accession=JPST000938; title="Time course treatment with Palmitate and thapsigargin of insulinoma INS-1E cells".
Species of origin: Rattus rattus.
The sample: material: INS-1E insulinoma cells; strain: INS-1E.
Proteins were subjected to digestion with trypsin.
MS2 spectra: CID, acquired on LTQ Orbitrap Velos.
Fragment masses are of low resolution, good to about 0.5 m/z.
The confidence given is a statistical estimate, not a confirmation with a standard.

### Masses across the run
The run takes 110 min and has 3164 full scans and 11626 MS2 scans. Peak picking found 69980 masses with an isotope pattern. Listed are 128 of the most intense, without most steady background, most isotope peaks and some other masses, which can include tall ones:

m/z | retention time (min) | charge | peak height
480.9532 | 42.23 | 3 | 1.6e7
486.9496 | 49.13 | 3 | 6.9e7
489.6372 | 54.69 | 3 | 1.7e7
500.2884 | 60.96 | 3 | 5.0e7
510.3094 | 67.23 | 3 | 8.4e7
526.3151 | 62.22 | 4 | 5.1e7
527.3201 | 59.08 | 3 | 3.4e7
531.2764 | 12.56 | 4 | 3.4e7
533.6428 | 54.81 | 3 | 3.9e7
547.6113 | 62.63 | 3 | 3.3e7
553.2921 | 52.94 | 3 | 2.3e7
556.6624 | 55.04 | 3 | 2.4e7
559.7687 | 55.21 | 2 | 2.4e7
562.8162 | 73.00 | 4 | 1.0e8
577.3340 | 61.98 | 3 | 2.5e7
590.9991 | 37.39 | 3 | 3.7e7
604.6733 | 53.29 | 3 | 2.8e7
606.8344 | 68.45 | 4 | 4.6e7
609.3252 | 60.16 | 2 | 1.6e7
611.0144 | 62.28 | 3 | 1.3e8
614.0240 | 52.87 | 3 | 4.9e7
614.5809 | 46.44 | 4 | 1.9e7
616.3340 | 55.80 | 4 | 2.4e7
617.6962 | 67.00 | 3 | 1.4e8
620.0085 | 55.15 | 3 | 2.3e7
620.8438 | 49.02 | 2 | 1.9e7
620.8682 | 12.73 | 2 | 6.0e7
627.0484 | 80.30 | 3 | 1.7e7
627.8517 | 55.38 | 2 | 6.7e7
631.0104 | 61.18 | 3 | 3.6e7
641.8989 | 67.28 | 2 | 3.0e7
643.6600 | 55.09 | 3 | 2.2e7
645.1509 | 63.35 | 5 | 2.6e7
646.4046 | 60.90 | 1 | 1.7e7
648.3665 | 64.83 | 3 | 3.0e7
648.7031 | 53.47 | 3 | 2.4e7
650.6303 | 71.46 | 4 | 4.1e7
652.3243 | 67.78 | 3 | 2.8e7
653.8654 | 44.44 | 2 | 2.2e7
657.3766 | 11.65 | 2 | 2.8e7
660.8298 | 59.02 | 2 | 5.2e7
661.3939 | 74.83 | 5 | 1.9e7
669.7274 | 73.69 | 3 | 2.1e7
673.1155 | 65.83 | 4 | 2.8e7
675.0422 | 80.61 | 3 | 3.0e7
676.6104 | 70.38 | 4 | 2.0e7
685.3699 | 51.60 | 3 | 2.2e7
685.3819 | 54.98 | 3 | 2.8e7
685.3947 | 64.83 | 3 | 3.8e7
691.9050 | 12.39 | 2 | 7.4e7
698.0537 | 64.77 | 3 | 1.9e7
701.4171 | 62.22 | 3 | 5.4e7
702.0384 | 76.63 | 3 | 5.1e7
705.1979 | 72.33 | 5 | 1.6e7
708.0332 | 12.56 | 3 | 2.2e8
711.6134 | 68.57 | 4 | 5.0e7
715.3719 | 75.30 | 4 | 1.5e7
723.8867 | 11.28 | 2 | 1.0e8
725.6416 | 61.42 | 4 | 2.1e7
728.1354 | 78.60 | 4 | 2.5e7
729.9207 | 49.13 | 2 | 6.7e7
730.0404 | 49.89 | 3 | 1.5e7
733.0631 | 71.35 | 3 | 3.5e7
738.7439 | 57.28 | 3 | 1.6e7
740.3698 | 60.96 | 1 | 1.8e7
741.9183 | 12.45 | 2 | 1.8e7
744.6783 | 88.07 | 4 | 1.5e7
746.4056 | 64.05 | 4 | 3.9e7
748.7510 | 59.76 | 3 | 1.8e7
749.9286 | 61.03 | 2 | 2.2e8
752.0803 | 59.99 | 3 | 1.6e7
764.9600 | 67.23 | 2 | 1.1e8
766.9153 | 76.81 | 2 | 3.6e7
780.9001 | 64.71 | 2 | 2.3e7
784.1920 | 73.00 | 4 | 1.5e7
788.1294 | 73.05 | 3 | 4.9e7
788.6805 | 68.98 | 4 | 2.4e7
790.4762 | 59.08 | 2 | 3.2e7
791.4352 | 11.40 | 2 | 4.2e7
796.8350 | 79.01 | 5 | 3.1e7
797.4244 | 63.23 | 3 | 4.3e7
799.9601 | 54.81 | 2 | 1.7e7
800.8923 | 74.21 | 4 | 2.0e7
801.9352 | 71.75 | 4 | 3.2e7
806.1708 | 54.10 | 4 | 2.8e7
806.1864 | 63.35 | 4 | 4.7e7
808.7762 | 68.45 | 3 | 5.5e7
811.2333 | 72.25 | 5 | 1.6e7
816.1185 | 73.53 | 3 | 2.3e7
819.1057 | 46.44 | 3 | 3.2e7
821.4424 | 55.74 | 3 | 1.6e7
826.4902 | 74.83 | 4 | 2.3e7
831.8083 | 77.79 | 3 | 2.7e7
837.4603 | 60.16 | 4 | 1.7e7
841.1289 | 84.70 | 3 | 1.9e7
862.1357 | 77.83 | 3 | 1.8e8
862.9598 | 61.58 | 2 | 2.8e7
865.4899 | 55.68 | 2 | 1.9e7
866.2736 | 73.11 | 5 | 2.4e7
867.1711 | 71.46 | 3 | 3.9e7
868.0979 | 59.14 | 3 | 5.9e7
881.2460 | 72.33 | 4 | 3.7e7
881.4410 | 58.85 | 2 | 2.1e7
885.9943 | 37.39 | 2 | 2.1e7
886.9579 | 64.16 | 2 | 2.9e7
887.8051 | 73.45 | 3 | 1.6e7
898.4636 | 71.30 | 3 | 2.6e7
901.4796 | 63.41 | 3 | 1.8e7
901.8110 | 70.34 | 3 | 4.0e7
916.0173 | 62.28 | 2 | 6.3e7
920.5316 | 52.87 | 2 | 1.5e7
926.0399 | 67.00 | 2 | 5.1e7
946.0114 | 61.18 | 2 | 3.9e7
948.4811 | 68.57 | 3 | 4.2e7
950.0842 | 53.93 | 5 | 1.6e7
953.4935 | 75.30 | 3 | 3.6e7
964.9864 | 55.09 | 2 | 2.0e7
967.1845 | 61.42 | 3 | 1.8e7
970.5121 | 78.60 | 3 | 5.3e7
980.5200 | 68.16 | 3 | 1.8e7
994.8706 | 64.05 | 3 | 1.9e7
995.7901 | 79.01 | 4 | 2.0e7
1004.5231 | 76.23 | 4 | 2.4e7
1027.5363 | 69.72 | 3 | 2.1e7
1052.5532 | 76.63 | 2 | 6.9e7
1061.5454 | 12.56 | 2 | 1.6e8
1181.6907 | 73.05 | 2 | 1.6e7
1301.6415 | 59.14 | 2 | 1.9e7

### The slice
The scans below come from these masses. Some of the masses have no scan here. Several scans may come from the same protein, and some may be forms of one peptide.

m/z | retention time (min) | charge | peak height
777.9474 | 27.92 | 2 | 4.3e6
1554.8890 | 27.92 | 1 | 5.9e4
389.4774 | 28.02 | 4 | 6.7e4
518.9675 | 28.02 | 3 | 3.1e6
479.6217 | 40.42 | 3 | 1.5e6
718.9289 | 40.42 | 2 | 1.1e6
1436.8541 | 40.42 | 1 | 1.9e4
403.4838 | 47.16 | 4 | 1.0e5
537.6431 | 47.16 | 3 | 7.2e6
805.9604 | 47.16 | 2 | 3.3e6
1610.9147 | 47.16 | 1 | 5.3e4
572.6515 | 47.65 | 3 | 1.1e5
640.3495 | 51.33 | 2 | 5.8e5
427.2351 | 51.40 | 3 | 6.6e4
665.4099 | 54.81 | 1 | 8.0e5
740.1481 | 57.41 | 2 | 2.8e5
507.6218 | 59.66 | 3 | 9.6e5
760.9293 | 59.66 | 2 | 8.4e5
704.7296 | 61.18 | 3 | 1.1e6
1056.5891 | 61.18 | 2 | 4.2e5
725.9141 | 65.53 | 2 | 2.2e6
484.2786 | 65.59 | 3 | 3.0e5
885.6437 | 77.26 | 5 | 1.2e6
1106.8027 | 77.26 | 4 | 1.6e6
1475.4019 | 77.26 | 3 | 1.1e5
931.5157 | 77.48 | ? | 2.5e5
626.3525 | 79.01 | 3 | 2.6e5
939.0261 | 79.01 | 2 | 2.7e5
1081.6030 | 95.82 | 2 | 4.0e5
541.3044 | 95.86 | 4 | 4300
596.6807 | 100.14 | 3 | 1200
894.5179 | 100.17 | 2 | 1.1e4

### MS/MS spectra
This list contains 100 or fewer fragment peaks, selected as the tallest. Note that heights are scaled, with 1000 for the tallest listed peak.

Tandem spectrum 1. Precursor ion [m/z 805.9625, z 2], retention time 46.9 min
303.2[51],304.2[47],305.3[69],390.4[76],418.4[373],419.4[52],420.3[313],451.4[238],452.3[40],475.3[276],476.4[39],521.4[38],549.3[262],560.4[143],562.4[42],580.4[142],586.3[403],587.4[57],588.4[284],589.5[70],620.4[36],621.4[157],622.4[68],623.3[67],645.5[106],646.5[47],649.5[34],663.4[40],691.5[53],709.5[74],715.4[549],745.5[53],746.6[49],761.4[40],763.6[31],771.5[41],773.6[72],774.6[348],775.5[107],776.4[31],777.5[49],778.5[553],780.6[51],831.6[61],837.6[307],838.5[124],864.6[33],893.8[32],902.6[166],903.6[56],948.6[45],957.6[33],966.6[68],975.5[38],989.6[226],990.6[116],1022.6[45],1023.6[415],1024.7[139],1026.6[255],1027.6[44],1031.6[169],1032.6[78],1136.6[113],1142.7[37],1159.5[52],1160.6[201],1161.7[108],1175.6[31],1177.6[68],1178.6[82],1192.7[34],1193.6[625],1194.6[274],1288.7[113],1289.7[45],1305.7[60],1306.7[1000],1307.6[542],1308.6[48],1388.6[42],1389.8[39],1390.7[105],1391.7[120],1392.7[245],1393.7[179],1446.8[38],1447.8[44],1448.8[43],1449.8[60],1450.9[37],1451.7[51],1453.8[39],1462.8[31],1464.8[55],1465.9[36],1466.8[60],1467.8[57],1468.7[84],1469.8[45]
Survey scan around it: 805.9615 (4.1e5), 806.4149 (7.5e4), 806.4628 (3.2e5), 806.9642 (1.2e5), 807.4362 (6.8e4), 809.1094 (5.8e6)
Call: [iTRAQ8plex]-LGLGEGAEEK[iTRAQ8plex]
Confidence: 0.99
Ion assignments: 451.4 (y1) | 580.4 (y2) | 709.5 (y3) | 780.6 (y4) | 837.6 (y5) | 966.6 (y6) | 1023.6 (y7) | 1136.6 (y8) | 1193.6 (y9) | 418.4 (b1) | 475.3 (b2) | 588.4 (b3) | 645.5 (b4) | 774.6 (b5) | 831.6 (b6) | 902.6 (b7) | 1031.6 (b8) | 1160.6 (b9) | 562.4 (y2-H2O) | 691.5 (y3-H2O) | 763.6 (y4-NH3) | 948.6 (y6-H2O) | 1175.6 (y9-H2O) | 1142.7 (b9-H2O) | 390.4 (a1) | 560.4 (a3) | 452.3 (y1 isotope) | 476.4 (b2 isotope) | 589.5 (b3 isotope) | 646.5 (b4 isotope) | 775.5 (b5 isotope) | 838.5 (y5 isotope) | 903.6 (b7 isotope) | 1024.7 (y7 isotope) | 1032.6 (b8 isotope) | 1161.7 (b9 isotope) | 1194.6 (y9 isotope)

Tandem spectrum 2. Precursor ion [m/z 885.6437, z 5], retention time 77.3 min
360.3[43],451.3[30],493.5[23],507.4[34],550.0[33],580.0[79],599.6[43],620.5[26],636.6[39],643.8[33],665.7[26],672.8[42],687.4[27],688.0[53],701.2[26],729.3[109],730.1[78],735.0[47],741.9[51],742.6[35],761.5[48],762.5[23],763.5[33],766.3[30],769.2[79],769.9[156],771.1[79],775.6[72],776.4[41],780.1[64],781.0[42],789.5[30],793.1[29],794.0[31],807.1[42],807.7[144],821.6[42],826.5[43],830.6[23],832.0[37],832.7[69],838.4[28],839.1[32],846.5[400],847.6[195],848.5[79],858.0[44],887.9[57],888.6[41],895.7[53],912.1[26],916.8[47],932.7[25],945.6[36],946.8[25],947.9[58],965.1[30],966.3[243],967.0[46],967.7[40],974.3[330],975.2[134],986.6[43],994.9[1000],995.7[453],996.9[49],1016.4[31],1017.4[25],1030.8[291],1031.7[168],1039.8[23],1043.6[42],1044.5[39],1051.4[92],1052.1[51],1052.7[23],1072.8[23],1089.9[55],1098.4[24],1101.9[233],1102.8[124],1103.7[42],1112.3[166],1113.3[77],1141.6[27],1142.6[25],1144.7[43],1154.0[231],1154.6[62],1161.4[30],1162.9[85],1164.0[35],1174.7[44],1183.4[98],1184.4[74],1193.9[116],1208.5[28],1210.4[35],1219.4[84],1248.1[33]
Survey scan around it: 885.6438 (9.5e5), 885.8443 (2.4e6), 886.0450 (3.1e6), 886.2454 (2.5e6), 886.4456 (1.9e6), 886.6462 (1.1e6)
Call: [iTRAQ8plex]-VASGNDHLVM[Oxidation]LTTDGDLYTLGC[Carbamidomethyl]GEQGQLGRVPELFANR
Confidence: 0.99
Ion assignments: 360.3 (y3) | 507.4 (y4) | 620.5 (y5) | 846.5 (y7) | 945.6 (y8) | 966.3 (y17++) | 994.9 (y18++) | 1051.4 (y19++) | 1183.4 (y21++) | 974.3 (b16++) | 1030.8 (b17++) | 1112.3 (b18++) | 1162.9 (b19++) | 1219.4 (b20++) | 1193.9 (b31+++) | 1101.9 (y20++ or y9) | 847.6 (y7 isotope)

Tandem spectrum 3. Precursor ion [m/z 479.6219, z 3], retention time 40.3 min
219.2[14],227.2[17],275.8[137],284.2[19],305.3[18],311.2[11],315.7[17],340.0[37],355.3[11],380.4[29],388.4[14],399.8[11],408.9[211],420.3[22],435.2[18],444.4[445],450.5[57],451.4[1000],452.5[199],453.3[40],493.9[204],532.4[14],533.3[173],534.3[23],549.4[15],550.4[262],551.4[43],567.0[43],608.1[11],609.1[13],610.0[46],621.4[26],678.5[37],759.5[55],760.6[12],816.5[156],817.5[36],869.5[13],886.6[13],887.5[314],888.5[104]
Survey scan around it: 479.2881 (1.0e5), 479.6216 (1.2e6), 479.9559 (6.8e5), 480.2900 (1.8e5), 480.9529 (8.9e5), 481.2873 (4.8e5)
Call: [iTRAQ8plex]-DLPEGAVK[iTRAQ8plex]
Confidence: 0.99
Ion assignments: 451.4 (y1) | 550.4 (y2) | 275.8 (y2++) | 621.4 (y3) | 678.5 (y4) | 340.0 (y4++) | 420.3 (b1) | 533.3 (b2) | 759.5 (b4) | 380.4 (b4++) | 816.5 (b5) | 408.9 (b5++) | 887.5 (b6) | 444.4 (b6++) | 493.9 (b7++) | 452.5 (y1 isotope) | 534.3 (b2 isotope) | 551.4 (y2 isotope) | 760.6 (b4 isotope) | 817.5 (b5 isotope) | 888.5 (b6 isotope)

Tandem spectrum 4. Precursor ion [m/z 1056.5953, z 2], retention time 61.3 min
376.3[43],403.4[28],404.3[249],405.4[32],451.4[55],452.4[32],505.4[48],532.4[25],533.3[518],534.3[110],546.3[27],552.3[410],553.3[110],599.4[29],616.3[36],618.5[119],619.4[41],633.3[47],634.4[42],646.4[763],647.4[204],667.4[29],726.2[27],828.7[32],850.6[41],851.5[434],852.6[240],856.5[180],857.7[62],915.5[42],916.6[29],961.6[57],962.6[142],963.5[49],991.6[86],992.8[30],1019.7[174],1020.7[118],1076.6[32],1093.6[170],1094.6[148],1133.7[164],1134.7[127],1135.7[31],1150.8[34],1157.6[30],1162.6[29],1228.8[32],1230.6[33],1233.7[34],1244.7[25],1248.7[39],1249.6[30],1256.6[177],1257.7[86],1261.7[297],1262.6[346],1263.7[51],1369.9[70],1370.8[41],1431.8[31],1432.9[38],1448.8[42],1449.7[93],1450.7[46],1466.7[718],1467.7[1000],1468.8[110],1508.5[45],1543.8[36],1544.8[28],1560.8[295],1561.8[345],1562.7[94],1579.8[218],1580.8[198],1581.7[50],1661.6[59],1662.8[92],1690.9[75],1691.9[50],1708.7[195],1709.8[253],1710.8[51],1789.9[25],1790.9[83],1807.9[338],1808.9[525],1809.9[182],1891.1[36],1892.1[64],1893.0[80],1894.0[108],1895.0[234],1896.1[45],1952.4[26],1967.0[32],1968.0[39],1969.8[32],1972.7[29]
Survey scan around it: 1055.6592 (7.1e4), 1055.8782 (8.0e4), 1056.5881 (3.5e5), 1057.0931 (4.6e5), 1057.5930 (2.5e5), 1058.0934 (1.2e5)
Call: [iTRAQ8plex]-VELPLYNQPSDTK[iTRAQ8plex]
Confidence: 0.99
Ion assignments: 451.4 (y1) | 552.3 (y2) | 667.4 (y3) | 851.5 (y5) | 1093.6 (y7) | 1256.6 (y8) | 1466.7 (y10) | 1579.8 (y11) | 1708.7 (y12) | 404.3 (b1) | 533.3 (b2) | 646.4 (b3) | 856.5 (b5) | 1019.7 (b6) | 1133.7 (b7) | 1261.7 (b8) | 1560.8 (b11) | 961.6 (y6-H2O) | 1448.8 (y10-H2O) | 1449.7 (y10-NH3) | 1690.9 (y12-H2O) | 1244.7 (b8-NH3) | 1543.8 (b11-NH3) | 376.3 (a1) | 505.4 (a2) | 1233.7 (a8) | 405.4 (b1 isotope) | 553.3 (y2 isotope) | 647.4 (b3 isotope) | 852.6 (y5 isotope) | 1020.7 (b6 isotope) | 1094.6 (y7 isotope) | 1134.7 (b7 isotope) | 1257.7 (y8 isotope) | 1450.7 (y10-NH3 isotope) | 1544.8 (b11-NH3 isotope) | 1580.8 (y11 isotope) | 1709.8 (y12 isotope)

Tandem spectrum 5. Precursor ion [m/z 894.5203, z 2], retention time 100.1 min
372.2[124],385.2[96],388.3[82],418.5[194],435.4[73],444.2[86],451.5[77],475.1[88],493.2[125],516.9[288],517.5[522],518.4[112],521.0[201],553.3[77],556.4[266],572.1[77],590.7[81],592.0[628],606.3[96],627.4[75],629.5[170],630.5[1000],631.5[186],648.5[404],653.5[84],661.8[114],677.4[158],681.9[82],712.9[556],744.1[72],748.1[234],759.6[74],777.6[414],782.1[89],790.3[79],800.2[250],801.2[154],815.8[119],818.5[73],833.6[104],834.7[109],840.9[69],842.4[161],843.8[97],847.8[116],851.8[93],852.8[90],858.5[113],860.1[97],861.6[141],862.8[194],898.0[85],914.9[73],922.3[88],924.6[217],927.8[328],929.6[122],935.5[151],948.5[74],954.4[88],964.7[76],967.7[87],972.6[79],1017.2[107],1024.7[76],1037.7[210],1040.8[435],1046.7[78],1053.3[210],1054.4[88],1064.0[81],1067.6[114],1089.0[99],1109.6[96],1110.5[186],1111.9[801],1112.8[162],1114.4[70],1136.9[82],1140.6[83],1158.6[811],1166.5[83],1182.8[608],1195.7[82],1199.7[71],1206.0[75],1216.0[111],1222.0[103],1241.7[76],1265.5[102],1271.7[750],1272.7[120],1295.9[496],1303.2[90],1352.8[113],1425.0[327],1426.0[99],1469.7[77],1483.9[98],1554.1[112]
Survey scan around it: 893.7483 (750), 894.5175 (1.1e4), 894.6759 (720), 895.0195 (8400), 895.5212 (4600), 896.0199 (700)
Call: [iTRAQ8plex]-LVLPSLLAALEEES
Confidence: 0.99
Ion assignments: 493.2 (y4) | 606.3 (y5) | 677.4 (y6) | 861.6 (y8) | 1158.6 (y11) | 1271.7 (y12) | 418.5 (b1) | 517.5 (b2) | 630.5 (b3) | 927.8 (b6) | 1040.8 (b7) | 1111.9 (b8) | 1182.8 (b9) | 1295.9 (b10) | 1425.0 (b11) | 1554.1 (b12) | 1140.6 (y11-H2O) | 1352.8 (y13-H2O) | 518.4 (b2 isotope) | 631.5 (b3 isotope) | 1112.8 (b8 isotope) | 1272.7 (y12 isotope) | 1426.0 (b11 isotope)

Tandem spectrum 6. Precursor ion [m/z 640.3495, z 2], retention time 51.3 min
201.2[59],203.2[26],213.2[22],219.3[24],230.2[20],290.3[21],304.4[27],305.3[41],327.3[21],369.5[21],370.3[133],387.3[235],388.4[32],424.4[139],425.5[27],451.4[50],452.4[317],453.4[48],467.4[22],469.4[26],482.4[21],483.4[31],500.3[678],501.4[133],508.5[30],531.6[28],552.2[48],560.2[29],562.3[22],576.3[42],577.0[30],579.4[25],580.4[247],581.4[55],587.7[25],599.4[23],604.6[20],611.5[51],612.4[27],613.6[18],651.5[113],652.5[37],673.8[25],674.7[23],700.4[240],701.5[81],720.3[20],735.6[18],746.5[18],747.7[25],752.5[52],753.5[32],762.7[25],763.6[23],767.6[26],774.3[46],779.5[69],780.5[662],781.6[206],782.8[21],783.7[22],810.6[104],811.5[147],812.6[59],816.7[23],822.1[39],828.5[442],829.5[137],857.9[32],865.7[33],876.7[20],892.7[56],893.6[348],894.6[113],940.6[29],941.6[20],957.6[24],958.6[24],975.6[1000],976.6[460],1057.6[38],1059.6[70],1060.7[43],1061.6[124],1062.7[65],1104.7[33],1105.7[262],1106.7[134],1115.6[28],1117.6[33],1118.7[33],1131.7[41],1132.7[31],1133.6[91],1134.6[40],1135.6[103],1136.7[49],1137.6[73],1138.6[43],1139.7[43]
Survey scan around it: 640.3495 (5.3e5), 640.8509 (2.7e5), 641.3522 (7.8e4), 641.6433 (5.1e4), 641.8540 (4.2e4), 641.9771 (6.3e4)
Call: [iTRAQ8plex]-FQAEIPDR
Confidence: 0.99
Ion assignments: 290.3 (y2) | 387.3 (y3) | 500.3 (y4) | 700.4 (y6) | 828.5 (y7) | 452.4 (b1) | 580.4 (b2) | 651.5 (b3) | 780.5 (b4) | 893.6 (b5) | 1105.7 (b7) | 370.3 (y3-NH3) | 482.4 (y4-H2O) | 483.4 (y4-NH3) | 611.5 (y5-H2O) | 810.6 (y7-H2O) | 811.5 (y7-NH3) | 424.4 (a1) | 752.5 (a4) | 388.4 (y3 isotope) | 453.4 (b1 isotope) | 501.4 (y4 isotope) | 581.4 (b2 isotope) | 652.5 (b3 isotope) | 701.5 (y6 isotope) | 781.6 (b4 isotope) | 812.6 (y7-NH3 isotope) | 829.5 (y7 isotope) | 894.6 (b5 isotope) | 1106.7 (b7 isotope)

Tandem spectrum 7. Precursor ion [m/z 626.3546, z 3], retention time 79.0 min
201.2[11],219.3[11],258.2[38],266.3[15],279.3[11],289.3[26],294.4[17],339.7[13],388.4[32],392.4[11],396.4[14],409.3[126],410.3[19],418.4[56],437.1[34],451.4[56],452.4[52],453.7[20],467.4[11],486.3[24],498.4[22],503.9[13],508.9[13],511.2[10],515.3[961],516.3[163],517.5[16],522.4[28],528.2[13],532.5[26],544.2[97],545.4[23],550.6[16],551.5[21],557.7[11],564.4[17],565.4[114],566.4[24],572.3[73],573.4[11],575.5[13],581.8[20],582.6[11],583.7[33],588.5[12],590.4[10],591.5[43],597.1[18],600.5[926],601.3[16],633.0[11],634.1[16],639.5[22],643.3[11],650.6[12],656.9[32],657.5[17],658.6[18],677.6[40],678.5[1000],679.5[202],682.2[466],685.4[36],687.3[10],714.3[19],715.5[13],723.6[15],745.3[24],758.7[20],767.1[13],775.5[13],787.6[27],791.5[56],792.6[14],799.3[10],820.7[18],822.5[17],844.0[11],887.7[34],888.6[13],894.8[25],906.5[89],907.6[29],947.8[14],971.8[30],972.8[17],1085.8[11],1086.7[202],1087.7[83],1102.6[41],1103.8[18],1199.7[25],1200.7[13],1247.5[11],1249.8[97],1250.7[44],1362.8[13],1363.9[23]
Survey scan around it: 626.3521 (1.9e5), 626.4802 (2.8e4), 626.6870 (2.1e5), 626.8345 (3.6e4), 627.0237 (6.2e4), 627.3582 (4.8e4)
Call: [iTRAQ8plex]-FILPPVDYLPENR
Confidence: 0.99
Ion assignments: 289.3 (y2) | 418.4 (y3) | 515.3 (y4) | 258.2 (y4++) | 791.5 (y6) | 906.5 (y7) | 453.7 (y7++) | 1102.6 (y9) | 1199.7 (y10) | 600.5 (y10++) | 656.9 (y11++) | 452.4 (b1) | 565.4 (b2) | 678.5 (b3) | 971.8 (b6) | 486.3 (b6++) | 1086.7 (b7) | 544.2 (b7++) | 1249.8 (b8) | 682.2 (b9++) | 591.5 (y10-H2O++) | 516.3 (y4 isotope) | 566.4 (b2 isotope) | 679.5 (b3 isotope) | 792.6 (y6 isotope) | 907.6 (y7 isotope) | 972.8 (b6 isotope) | 1087.7 (b7 isotope) | 1103.8 (y9 isotope) | 1200.7 (y10 isotope) | 1250.7 (b8 isotope)

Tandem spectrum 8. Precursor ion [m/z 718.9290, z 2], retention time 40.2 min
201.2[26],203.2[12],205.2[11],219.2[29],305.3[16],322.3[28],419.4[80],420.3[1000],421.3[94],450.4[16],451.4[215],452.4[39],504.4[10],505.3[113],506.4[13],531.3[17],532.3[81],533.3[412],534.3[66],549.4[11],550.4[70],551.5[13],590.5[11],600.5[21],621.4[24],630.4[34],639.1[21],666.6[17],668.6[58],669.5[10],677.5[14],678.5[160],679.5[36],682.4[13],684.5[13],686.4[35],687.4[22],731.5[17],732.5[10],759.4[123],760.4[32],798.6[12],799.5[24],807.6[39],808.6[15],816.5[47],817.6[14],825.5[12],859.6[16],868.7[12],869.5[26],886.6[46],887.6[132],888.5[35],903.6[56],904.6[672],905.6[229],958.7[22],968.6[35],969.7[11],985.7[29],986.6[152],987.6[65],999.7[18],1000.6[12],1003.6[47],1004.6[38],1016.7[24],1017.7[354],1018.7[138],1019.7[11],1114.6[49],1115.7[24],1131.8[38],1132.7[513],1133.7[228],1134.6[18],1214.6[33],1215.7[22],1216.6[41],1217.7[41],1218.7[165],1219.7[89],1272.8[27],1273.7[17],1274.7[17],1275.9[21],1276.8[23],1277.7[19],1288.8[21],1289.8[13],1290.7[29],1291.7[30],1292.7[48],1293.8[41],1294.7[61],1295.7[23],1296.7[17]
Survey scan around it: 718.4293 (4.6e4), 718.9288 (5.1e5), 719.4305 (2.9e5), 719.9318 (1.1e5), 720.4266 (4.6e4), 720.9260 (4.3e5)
The same neutral mass as scan 3, in a different charge state and at about the same time. Shared peaks include scan 3's b2, b4, b5, b6, y1, y2, y3 and y4.
Call: [iTRAQ8plex]-DLPEGAVK[iTRAQ8plex]
Confidence: 0.99
Ion assignments: 451.4 (y1) | 550.4 (y2) | 621.4 (y3) | 678.5 (y4) | 807.6 (y5) | 904.6 (y6) | 1017.7 (y7) | 420.3 (b1) | 533.3 (b2) | 630.4 (b3) | 759.4 (b4) | 816.5 (b5) | 887.6 (b6) | 986.6 (b7) | 532.3 (y2-H2O) | 886.6 (y6-H2O) | 869.5 (b6-H2O) | 968.6 (b7-H2O) | 505.3 (a2) | 421.3 (b1 isotope) | 452.4 (y1 isotope) | 534.3 (b2 isotope) | 551.5 (y2 isotope) | 679.5 (y4 isotope) | 760.4 (b4 isotope) | 808.6 (y5 isotope) | 817.6 (b5 isotope) | 888.5 (b6 isotope) | 905.6 (y6 isotope) | 969.7 (b7-H2O isotope) | 987.6 (b7 isotope) | 1018.7 (y7 isotope)

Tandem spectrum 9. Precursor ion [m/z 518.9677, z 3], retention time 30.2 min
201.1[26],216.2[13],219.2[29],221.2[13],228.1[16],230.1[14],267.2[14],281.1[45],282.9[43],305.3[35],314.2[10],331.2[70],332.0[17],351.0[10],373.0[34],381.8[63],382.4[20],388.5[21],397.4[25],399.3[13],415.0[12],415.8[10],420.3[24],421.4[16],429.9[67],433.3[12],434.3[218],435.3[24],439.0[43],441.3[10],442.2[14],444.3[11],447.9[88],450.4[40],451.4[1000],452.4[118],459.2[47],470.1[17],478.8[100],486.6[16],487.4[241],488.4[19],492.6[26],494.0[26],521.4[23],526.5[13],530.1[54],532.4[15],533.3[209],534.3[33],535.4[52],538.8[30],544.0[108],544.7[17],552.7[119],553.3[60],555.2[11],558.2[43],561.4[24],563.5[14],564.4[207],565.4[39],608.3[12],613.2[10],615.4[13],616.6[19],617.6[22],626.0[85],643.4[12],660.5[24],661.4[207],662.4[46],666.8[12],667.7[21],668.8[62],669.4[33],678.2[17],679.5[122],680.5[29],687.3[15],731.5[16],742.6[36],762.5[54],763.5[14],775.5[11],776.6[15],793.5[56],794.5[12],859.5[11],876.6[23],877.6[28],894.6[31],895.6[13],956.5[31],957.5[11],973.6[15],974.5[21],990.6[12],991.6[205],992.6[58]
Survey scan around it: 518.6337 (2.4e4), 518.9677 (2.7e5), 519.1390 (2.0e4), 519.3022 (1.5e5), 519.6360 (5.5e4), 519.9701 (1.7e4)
Call: [iTRAQ8plex]-EVQTNDLK[iTRAQ8plex]
Confidence: 0.99
Ion assignments: 451.4 (y1) | 564.4 (y2) | 679.5 (y3) | 793.5 (y4) | 397.4 (y4++) | 894.6 (y5) | 447.9 (y5++) | 561.4 (y7++) | 434.3 (b1) | 533.3 (b2) | 661.4 (b3) | 762.5 (b4) | 381.8 (b4++) | 991.6 (b6) | 877.6 (y5-NH3) | 974.5 (b6-NH3) | 487.4 (b6-H2O++) | 544.0 (b7-H2O++) | 435.3 (b1 isotope) | 452.4 (y1 isotope) | 534.3 (b2 isotope) | 565.4 (y2 isotope) | 680.5 (y3 isotope) | 763.5 (b4 isotope) | 794.5 (y4 isotope) | 895.6 (y5 isotope) | 992.6 (b6 isotope)

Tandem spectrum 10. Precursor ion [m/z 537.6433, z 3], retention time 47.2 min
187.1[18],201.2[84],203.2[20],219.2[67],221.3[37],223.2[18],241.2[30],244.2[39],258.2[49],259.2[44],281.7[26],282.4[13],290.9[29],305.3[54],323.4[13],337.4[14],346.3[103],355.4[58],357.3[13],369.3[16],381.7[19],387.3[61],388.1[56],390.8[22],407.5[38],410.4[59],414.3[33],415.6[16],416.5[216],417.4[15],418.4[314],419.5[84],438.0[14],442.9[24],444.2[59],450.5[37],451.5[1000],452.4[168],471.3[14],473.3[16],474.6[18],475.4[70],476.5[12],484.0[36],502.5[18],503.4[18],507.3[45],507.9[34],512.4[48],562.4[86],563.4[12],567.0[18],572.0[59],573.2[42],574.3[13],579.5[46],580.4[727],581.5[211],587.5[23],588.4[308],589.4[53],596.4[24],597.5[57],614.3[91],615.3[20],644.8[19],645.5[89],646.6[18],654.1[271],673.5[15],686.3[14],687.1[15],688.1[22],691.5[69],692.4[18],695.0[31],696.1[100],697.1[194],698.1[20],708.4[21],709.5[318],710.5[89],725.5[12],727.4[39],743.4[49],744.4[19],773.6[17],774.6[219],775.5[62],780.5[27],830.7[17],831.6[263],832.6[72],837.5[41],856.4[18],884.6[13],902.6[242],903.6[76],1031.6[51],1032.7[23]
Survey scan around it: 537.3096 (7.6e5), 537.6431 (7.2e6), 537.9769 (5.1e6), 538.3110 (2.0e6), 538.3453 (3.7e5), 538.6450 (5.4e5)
Same neutral mass as scan 1, in a different charge state and at about the same time. Recurring here: scan 1's b6, b7, b8, y1, y2, y3, y4 and y5.
Call: [iTRAQ8plex]-LGLGEGAEEK[iTRAQ8plex]
Confidence: 0.99
Ion assignments: 451.5 (y1) | 580.4 (y2) | 709.5 (y3) | 780.5 (y4) | 390.8 (y4++) | 837.5 (y5) | 484.0 (y6++) | 512.4 (y7++) | 597.5 (y9++) | 418.4 (b1) | 475.4 (b2) | 588.4 (b3) | 645.5 (b4) | 774.6 (b5) | 831.6 (b6) | 416.5 (b6++) | 902.6 (b7) | 1031.6 (b8) | 562.4 (y2-H2O) | 691.5 (y3-H2O) | 452.4 (y1 isotope) | 476.5 (b2 isotope) | 563.4 (y2-H2O isotope) | 581.5 (y2 isotope) | 589.4 (b3 isotope) | 646.6 (b4 isotope) | 692.4 (y3-H2O isotope) | 710.5 (y3 isotope) | 775.5 (b5 isotope) | 832.6 (b6 isotope) | 903.6 (b7 isotope) | 1032.7 (b8 isotope)

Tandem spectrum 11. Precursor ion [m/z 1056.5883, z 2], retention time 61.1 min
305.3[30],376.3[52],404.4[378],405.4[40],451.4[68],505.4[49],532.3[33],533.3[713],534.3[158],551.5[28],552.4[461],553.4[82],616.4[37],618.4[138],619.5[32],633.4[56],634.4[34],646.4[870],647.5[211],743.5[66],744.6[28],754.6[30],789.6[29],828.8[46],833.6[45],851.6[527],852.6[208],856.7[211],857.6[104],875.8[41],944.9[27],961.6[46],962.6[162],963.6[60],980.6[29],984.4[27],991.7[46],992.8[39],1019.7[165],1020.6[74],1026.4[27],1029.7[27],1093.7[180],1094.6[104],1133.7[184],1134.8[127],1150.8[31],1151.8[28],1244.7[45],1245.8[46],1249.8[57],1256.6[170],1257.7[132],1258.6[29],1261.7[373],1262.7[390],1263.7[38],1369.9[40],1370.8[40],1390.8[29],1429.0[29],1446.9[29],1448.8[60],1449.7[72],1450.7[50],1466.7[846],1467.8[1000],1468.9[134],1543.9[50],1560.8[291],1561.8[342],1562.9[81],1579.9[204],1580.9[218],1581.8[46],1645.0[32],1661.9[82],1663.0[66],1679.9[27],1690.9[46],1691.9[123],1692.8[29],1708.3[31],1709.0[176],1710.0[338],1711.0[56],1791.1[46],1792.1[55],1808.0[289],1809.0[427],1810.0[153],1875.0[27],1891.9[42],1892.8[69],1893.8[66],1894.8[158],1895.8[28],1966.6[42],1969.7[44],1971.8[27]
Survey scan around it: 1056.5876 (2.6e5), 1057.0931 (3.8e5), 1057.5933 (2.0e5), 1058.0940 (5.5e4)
Same precursor as scan 4 and at about the same time. The peaks in common include that scan's y1, y2, y5, y7, y8, y10, y11 and y12.
Call: [iTRAQ8plex]-VELPLYNQPSDTK[iTRAQ8plex]
Confidence: 0.99
Ion assignments: 451.4 (y1) | 552.4 (y2) | 754.6 (y4) | 851.6 (y5) | 1093.7 (y7) | 1256.6 (y8) | 1466.7 (y10) | 1579.9 (y11) | 1709.0 (y12) | 404.4 (b1) | 533.3 (b2) | 646.4 (b3) | 743.5 (b4) | 856.7 (b5) | 1019.7 (b6) | 1133.7 (b7) | 1261.7 (b8) | 1560.8 (b11) | 1661.9 (b12) | 961.6 (y6-H2O) | 962.6 (y6-NH3) | 1448.8 (y10-H2O) | 1449.7 (y10-NH3) | 1690.9 (y12-H2O) | 1691.9 (y12-NH3) | 1244.7 (b8-NH3) | 1543.9 (b11-NH3) | 1645.0 (b12-NH3) | 376.3 (a1) | 505.4 (a2) | 618.4 (a3) | 991.7 (a6) | 405.4 (b1 isotope) | 534.3 (b2 isotope) | 553.4 (y2 isotope) | 647.5 (b3 isotope) | 744.6 (b4 isotope) | 852.6 (y5 isotope) | 857.6 (b5 isotope) | 963.6 (y6-NH3 isotope) | 1020.6 (b6 isotope) | 1094.6 (y7 isotope) | 1134.8 (b7 isotope) | 1257.7 (y8 isotope) | 1450.7 (y10-NH3 isotope) | 1580.9 (y11 isotope) | 1663.0 (b12 isotope) | 1692.8 (y12-NH3 isotope)

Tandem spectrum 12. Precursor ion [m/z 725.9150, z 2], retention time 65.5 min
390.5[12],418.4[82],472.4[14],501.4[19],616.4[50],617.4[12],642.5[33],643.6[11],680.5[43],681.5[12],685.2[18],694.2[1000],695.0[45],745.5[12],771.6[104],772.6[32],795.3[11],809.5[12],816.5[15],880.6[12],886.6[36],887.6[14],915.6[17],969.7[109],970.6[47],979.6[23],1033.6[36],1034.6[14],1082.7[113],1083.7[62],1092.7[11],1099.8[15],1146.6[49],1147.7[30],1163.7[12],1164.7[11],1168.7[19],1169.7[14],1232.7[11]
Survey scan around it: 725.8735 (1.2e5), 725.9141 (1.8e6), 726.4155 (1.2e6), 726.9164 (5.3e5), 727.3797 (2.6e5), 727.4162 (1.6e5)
Call: [iTRAQ8plex]-LM[Oxidation]DEAVLALR
Confidence: 0.90
Ion assignments: 472.4 (y4) | 642.5 (y6) | 771.6 (y7) | 886.6 (y8) | 1033.6 (y9) | 418.4 (b1) | 680.5 (b3) | 880.6 (b5) | 979.6 (b6) | 1092.7 (b7) | 1163.7 (b8) | 1146.6 (b8-NH3) | 643.6 (y6 isotope) | 681.5 (b3 isotope) | 772.6 (y7 isotope) | 887.6 (y8 isotope) | 1034.6 (y9 isotope) | 1147.7 (b8-NH3 isotope) | 1164.7 (b8 isotope)

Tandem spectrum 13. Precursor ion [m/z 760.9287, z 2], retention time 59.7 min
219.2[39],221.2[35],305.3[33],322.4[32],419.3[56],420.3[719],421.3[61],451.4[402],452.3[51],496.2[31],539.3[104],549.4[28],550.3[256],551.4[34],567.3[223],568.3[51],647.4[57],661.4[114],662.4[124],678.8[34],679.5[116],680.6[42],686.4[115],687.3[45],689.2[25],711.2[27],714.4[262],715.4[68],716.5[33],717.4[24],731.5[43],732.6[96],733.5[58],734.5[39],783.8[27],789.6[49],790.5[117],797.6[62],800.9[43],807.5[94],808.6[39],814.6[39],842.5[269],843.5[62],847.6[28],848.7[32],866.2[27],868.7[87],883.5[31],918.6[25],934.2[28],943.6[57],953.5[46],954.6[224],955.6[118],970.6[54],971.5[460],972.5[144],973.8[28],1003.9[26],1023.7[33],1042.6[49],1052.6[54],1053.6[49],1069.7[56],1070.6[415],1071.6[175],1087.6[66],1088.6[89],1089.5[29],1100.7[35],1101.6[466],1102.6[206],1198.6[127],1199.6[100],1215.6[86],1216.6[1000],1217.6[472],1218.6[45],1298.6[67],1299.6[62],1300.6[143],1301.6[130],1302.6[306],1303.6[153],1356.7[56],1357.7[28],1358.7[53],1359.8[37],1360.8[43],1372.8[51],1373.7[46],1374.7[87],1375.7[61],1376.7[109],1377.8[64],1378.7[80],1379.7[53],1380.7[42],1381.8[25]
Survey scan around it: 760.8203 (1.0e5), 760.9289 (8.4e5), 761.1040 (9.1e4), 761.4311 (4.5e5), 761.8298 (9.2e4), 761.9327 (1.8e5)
Call: [iTRAQ8plex]-DFFQEVK[iTRAQ8plex]
Confidence: 0.99
Ion assignments: 451.4 (y1) | 550.3 (y2) | 679.5 (y3) | 807.5 (y4) | 954.6 (y5) | 1101.6 (y6) | 420.3 (b1) | 567.3 (b2) | 714.4 (b3) | 842.5 (b4) | 971.5 (b5) | 1070.6 (b6) | 661.4 (y3-H2O) | 662.4 (y3-NH3) | 789.6 (y4-H2O) | 790.5 (y4-NH3) | 549.4 (b2-H2O) | 953.5 (b5-H2O) | 1052.6 (b6-H2O) | 539.3 (a2) | 686.4 (a3) | 421.3 (b1 isotope) | 452.3 (y1 isotope) | 568.3 (b2 isotope) | 680.6 (y3 isotope) | 715.4 (b3 isotope) | 808.6 (y4 isotope) | 843.5 (b4 isotope) | 955.6 (y5 isotope) | 972.5 (b5 isotope) | 1071.6 (b6 isotope) | 1102.6 (y6 isotope)

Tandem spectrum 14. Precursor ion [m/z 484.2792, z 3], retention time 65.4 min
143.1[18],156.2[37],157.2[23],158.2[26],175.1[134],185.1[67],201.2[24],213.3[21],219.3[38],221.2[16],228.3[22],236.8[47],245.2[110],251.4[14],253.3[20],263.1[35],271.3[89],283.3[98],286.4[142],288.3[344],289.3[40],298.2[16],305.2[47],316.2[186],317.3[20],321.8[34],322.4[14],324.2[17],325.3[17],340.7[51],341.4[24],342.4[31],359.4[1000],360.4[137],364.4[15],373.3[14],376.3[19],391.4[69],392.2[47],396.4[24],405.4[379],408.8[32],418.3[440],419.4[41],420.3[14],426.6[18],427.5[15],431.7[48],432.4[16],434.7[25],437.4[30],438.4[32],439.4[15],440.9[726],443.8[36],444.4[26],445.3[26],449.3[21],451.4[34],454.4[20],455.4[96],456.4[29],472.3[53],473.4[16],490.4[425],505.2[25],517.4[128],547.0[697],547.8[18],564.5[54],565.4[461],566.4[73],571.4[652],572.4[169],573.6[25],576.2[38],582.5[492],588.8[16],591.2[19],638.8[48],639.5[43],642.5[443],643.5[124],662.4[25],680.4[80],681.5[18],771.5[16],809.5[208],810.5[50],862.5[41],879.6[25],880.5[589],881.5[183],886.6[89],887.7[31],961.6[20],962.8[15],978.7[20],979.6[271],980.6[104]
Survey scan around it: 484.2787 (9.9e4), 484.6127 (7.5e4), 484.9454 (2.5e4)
The same neutral mass as scan 12, in a different charge state and at about the same time. The peaks in common include scan 12's b1, b3, b5, b6, y4, y6, y7 and y8.
Call: [iTRAQ8plex]-LM[Oxidation]DEAVLALR
Confidence: 0.99
Ion assignments: 175.1 (y1) | 288.3 (y2) | 359.4 (y3) | 472.3 (y4) | 571.4 (y5) | 286.4 (y5++) | 642.5 (y6) | 321.8 (y6++) | 771.5 (y7) | 886.6 (y8) | 443.8 (y8++) | 517.4 (y9++) | 418.3 (b1) | 565.4 (b2) | 283.3 (b2++) | 680.4 (b3) | 809.5 (b4) | 405.4 (b4++) | 880.5 (b5) | 440.9 (b5++) | 979.6 (b6) | 490.4 (b6++) | 547.0 (b7++) | 582.5 (b8++) | 158.2 (y1-NH3) | 271.3 (y2-NH3) | 454.4 (y4-H2O) | 455.4 (y4-NH3) | 662.4 (b3-H2O) | 360.4 (y3 isotope) | 419.4 (b1 isotope) | 456.4 (y4-NH3 isotope) | 473.4 (y4 isotope) | 566.4 (b2 isotope) | 572.4 (y5 isotope) | 643.5 (y6 isotope) | 681.5 (b3 isotope) | 810.5 (b4 isotope) | 881.5 (b5 isotope) | 887.7 (y8 isotope) | 980.6 (b6 isotope)

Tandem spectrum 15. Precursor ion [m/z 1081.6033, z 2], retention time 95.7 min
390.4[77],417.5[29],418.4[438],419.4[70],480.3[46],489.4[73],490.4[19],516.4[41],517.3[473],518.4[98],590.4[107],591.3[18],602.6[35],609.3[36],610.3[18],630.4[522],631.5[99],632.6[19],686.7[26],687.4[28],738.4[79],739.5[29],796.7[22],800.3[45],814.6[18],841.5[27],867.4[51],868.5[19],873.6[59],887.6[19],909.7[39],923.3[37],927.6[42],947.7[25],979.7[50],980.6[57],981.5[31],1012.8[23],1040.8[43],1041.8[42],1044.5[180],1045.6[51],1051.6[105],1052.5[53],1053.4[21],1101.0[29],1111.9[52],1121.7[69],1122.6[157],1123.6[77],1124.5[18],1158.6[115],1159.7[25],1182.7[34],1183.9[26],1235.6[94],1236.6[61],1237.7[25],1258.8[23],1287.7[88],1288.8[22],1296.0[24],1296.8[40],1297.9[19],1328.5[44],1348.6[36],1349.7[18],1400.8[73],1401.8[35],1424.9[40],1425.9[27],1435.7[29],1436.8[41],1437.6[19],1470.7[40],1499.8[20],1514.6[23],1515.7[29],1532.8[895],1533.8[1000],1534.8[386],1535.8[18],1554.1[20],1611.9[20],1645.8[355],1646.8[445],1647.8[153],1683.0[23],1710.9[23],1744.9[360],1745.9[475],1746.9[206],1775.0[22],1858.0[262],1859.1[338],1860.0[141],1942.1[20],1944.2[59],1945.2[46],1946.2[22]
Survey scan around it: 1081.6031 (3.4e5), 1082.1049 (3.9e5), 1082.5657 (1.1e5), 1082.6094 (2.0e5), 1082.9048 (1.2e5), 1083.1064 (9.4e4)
Relative to scan 5, this peptide measures about 374.17 Da heavier. The peaks in common include scan 5's b3, b6, b7, b8, b9, b10, b11 and b12. Shifted by that mass: scan 5's y4 to 867.4 (y6 here), y5 to 980.6 (y7 here), y6 to 1051.6 (y8 here), y8 to 1235.6 (y10 here), y11 to 1532.8 (y13 here).
Call: [iTRAQ8plex]-LVLPSLLAALEEESW[Dioxidation]R
Confidence: 0.85
Could also be: anything else 0.15
Ion assignments: 480.3 (y3) | 609.3 (y4) | 738.4 (y5) | 867.4 (y6) | 980.6 (y7) | 1051.6 (y8) | 1122.6 (y9) | 1235.6 (y10) | 1348.6 (y11) | 1435.7 (y12) | 1532.8 (y13) | 1645.8 (y14) | 1744.9 (y15) | 418.4 (b1) | 517.3 (b2) | 630.4 (b3) | 814.6 (b5) | 927.6 (b6) | 1040.8 (b7) | 1111.9 (b8) | 1182.7 (b9) | 1296.0 (b10) | 1424.9 (b11) | 1554.1 (b12) | 1683.0 (b13) | 1514.6 (y13-H2O) | 1515.7 (y13-NH3) | 796.7 (b5-H2O) | 909.7 (b6-H2O) | 390.4 (a1) | 489.4 (a2) | 602.6 (a3) | 1012.8 (a7) | 419.4 (b1 isotope) | 518.4 (b2 isotope) | 610.3 (y4 isotope) | 631.5 (b3 isotope) | 739.5 (y5 isotope) | 868.5 (y6 isotope) | 981.5 (y7 isotope) | 1052.5 (y8 isotope) | 1123.6 (y9 isotope) | 1183.9 (b9 isotope) | 1236.6 (y10 isotope) | 1349.7 (y11 isotope) | 1425.9 (b11 isotope) | 1533.8 (y13 isotope) | 1646.8 (y14 isotope) | 1745.9 (y15 isotope)

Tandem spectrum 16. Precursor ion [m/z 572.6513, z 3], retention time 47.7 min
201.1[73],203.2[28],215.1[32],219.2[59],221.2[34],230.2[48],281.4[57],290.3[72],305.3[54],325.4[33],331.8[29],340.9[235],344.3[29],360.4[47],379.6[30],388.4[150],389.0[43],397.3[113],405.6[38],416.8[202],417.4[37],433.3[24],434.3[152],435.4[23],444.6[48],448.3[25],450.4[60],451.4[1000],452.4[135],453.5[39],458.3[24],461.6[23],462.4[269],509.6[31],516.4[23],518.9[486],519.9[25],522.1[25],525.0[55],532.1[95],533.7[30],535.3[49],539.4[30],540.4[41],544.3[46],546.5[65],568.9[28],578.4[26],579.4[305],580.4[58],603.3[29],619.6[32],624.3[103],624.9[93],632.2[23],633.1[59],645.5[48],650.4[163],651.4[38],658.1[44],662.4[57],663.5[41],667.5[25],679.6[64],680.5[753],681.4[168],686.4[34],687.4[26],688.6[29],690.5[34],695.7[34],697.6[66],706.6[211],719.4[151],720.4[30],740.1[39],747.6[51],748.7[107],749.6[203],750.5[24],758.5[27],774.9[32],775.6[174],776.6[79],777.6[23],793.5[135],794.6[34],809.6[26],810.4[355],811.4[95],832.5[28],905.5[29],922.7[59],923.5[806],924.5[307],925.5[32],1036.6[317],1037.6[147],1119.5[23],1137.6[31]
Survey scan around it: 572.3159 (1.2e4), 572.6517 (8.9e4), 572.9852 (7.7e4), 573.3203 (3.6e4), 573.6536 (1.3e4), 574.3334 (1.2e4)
Call: [iTRAQ8plex]-ETDC[Carbamidomethyl]LLTQK[iTRAQ8plex]
Confidence: 0.99
Ion assignments: 451.4 (y1) | 579.4 (y2) | 680.5 (y3) | 340.9 (y3++) | 793.5 (y4) | 397.3 (y4++) | 434.3 (b1) | 535.3 (b2) | 650.4 (b3) | 810.4 (b4) | 923.5 (b5) | 462.4 (b5++) | 1036.6 (b6) | 518.9 (b6++) | 1137.6 (b7) | 433.3 (y1-H2O) | 662.4 (y3-H2O) | 775.6 (y4-H2O) | 388.4 (y4-H2O++) | 624.3 (b8-H2O++) | 435.4 (b1 isotope) | 452.4 (y1 isotope) | 580.4 (y2 isotope) | 651.4 (b3 isotope) | 681.4 (y3 isotope) | 776.6 (y4-H2O isotope) | 794.6 (y4 isotope) | 811.4 (b4 isotope) | 924.5 (b5 isotope) | 1037.6 (b6 isotope)

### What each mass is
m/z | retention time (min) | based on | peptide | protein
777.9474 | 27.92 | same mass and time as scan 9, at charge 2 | [iTRAQ8plex]-EVQTNDLK[iTRAQ8plex] | Rps3a
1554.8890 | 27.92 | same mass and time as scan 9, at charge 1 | [iTRAQ8plex]-EVQTNDLK[iTRAQ8plex] | Rps3a
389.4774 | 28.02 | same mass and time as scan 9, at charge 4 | [iTRAQ8plex]-EVQTNDLK[iTRAQ8plex] | Rps3a
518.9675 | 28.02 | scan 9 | [iTRAQ8plex]-EVQTNDLK[iTRAQ8plex] | Rps3a
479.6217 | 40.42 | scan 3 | [iTRAQ8plex]-DLPEGAVK[iTRAQ8plex] | Gcn1
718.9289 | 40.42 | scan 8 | [iTRAQ8plex]-DLPEGAVK[iTRAQ8plex] | Gcn1
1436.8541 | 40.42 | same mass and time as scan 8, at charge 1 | [iTRAQ8plex]-DLPEGAVK[iTRAQ8plex] | Gcn1
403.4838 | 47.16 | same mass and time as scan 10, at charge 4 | [iTRAQ8plex]-LGLGEGAEEK[iTRAQ8plex] | Rcc1
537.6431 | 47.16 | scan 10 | [iTRAQ8plex]-LGLGEGAEEK[iTRAQ8plex] | Rcc1
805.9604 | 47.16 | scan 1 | [iTRAQ8plex]-LGLGEGAEEK[iTRAQ8plex] | Rcc1
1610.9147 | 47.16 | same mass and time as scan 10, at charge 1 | [iTRAQ8plex]-LGLGEGAEEK[iTRAQ8plex] | Rcc1
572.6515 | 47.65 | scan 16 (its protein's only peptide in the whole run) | [iTRAQ8plex]-ETDC[Carbamidomethyl]LLTQK[iTRAQ8plex] | Papola (rests on one peptide)
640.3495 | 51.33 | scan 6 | [iTRAQ8plex]-FQAEIPDR | Mta2
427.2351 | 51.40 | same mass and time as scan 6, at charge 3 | [iTRAQ8plex]-FQAEIPDR | Mta2
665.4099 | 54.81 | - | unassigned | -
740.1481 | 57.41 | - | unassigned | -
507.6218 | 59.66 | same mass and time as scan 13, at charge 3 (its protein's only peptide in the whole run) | [iTRAQ8plex]-DFFQEVK[iTRAQ8plex] | Txndc9 (rests on one peptide)
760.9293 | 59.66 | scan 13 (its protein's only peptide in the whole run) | [iTRAQ8plex]-DFFQEVK[iTRAQ8plex] | Txndc9 (rests on one peptide)
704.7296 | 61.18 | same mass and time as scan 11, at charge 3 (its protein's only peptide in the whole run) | [iTRAQ8plex]-VELPLYNQPSDTK[iTRAQ8plex] | Ncor1 (rests on one peptide)
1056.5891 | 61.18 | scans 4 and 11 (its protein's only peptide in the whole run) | [iTRAQ8plex]-VELPLYNQPSDTK[iTRAQ8plex] | Ncor1 (rests on one peptide)
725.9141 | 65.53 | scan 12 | [iTRAQ8plex]-LM[Oxidation]DEAVLALR | Gcn1
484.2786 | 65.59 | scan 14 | [iTRAQ8plex]-LM[Oxidation]DEAVLALR | Gcn1
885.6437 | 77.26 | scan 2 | [iTRAQ8plex]-VASGNDHLVM[Oxidation]LTTDGDLYTLGC[Carbamidomethyl]GEQGQLGRVPELFANR | Rcc1
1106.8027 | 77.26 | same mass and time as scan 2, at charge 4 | [iTRAQ8plex]-VASGNDHLVM[Oxidation]LTTDGDLYTLGC[Carbamidomethyl]GEQGQLGRVPELFANR | Rcc1
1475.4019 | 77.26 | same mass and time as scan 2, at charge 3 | [iTRAQ8plex]-VASGNDHLVM[Oxidation]LTTDGDLYTLGC[Carbamidomethyl]GEQGQLGRVPELFANR | Rcc1
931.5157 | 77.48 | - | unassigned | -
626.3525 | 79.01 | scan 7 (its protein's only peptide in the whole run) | [iTRAQ8plex]-FILPPVDYLPENR | Usp6nl (rests on one peptide)
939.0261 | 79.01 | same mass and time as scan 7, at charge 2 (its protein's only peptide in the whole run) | [iTRAQ8plex]-FILPPVDYLPENR | Usp6nl (rests on one peptide)
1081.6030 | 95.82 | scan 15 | [iTRAQ8plex]-LVLPSLLAALEEESW[Dioxidation]R | Gcn1
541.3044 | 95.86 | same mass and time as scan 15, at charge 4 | [iTRAQ8plex]-LVLPSLLAALEEESW[Dioxidation]R | Gcn1
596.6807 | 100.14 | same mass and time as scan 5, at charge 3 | [iTRAQ8plex]-LVLPSLLAALEEES | Gcn1
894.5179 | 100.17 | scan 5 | [iTRAQ8plex]-LVLPSLLAALEEES | Gcn1

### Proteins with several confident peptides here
- Scans 1, 2 and 10: 2 peptides of Regulator of chromosome condensation 1 (Rcc1, A0A8I6AEW5, Rattus norvegicus). These scans cover residues 258-295 and 407-416 of its 502 residues.
- Scans 3, 5, 8, 12, 14 and 15: 4 peptides of Stalled ribosome sensor GCN1 (Gcn1, F1LRI5, Rattus norvegicus). These scans cover residues 41-48, 314-323 and 1497-1512 of its 2671 residues.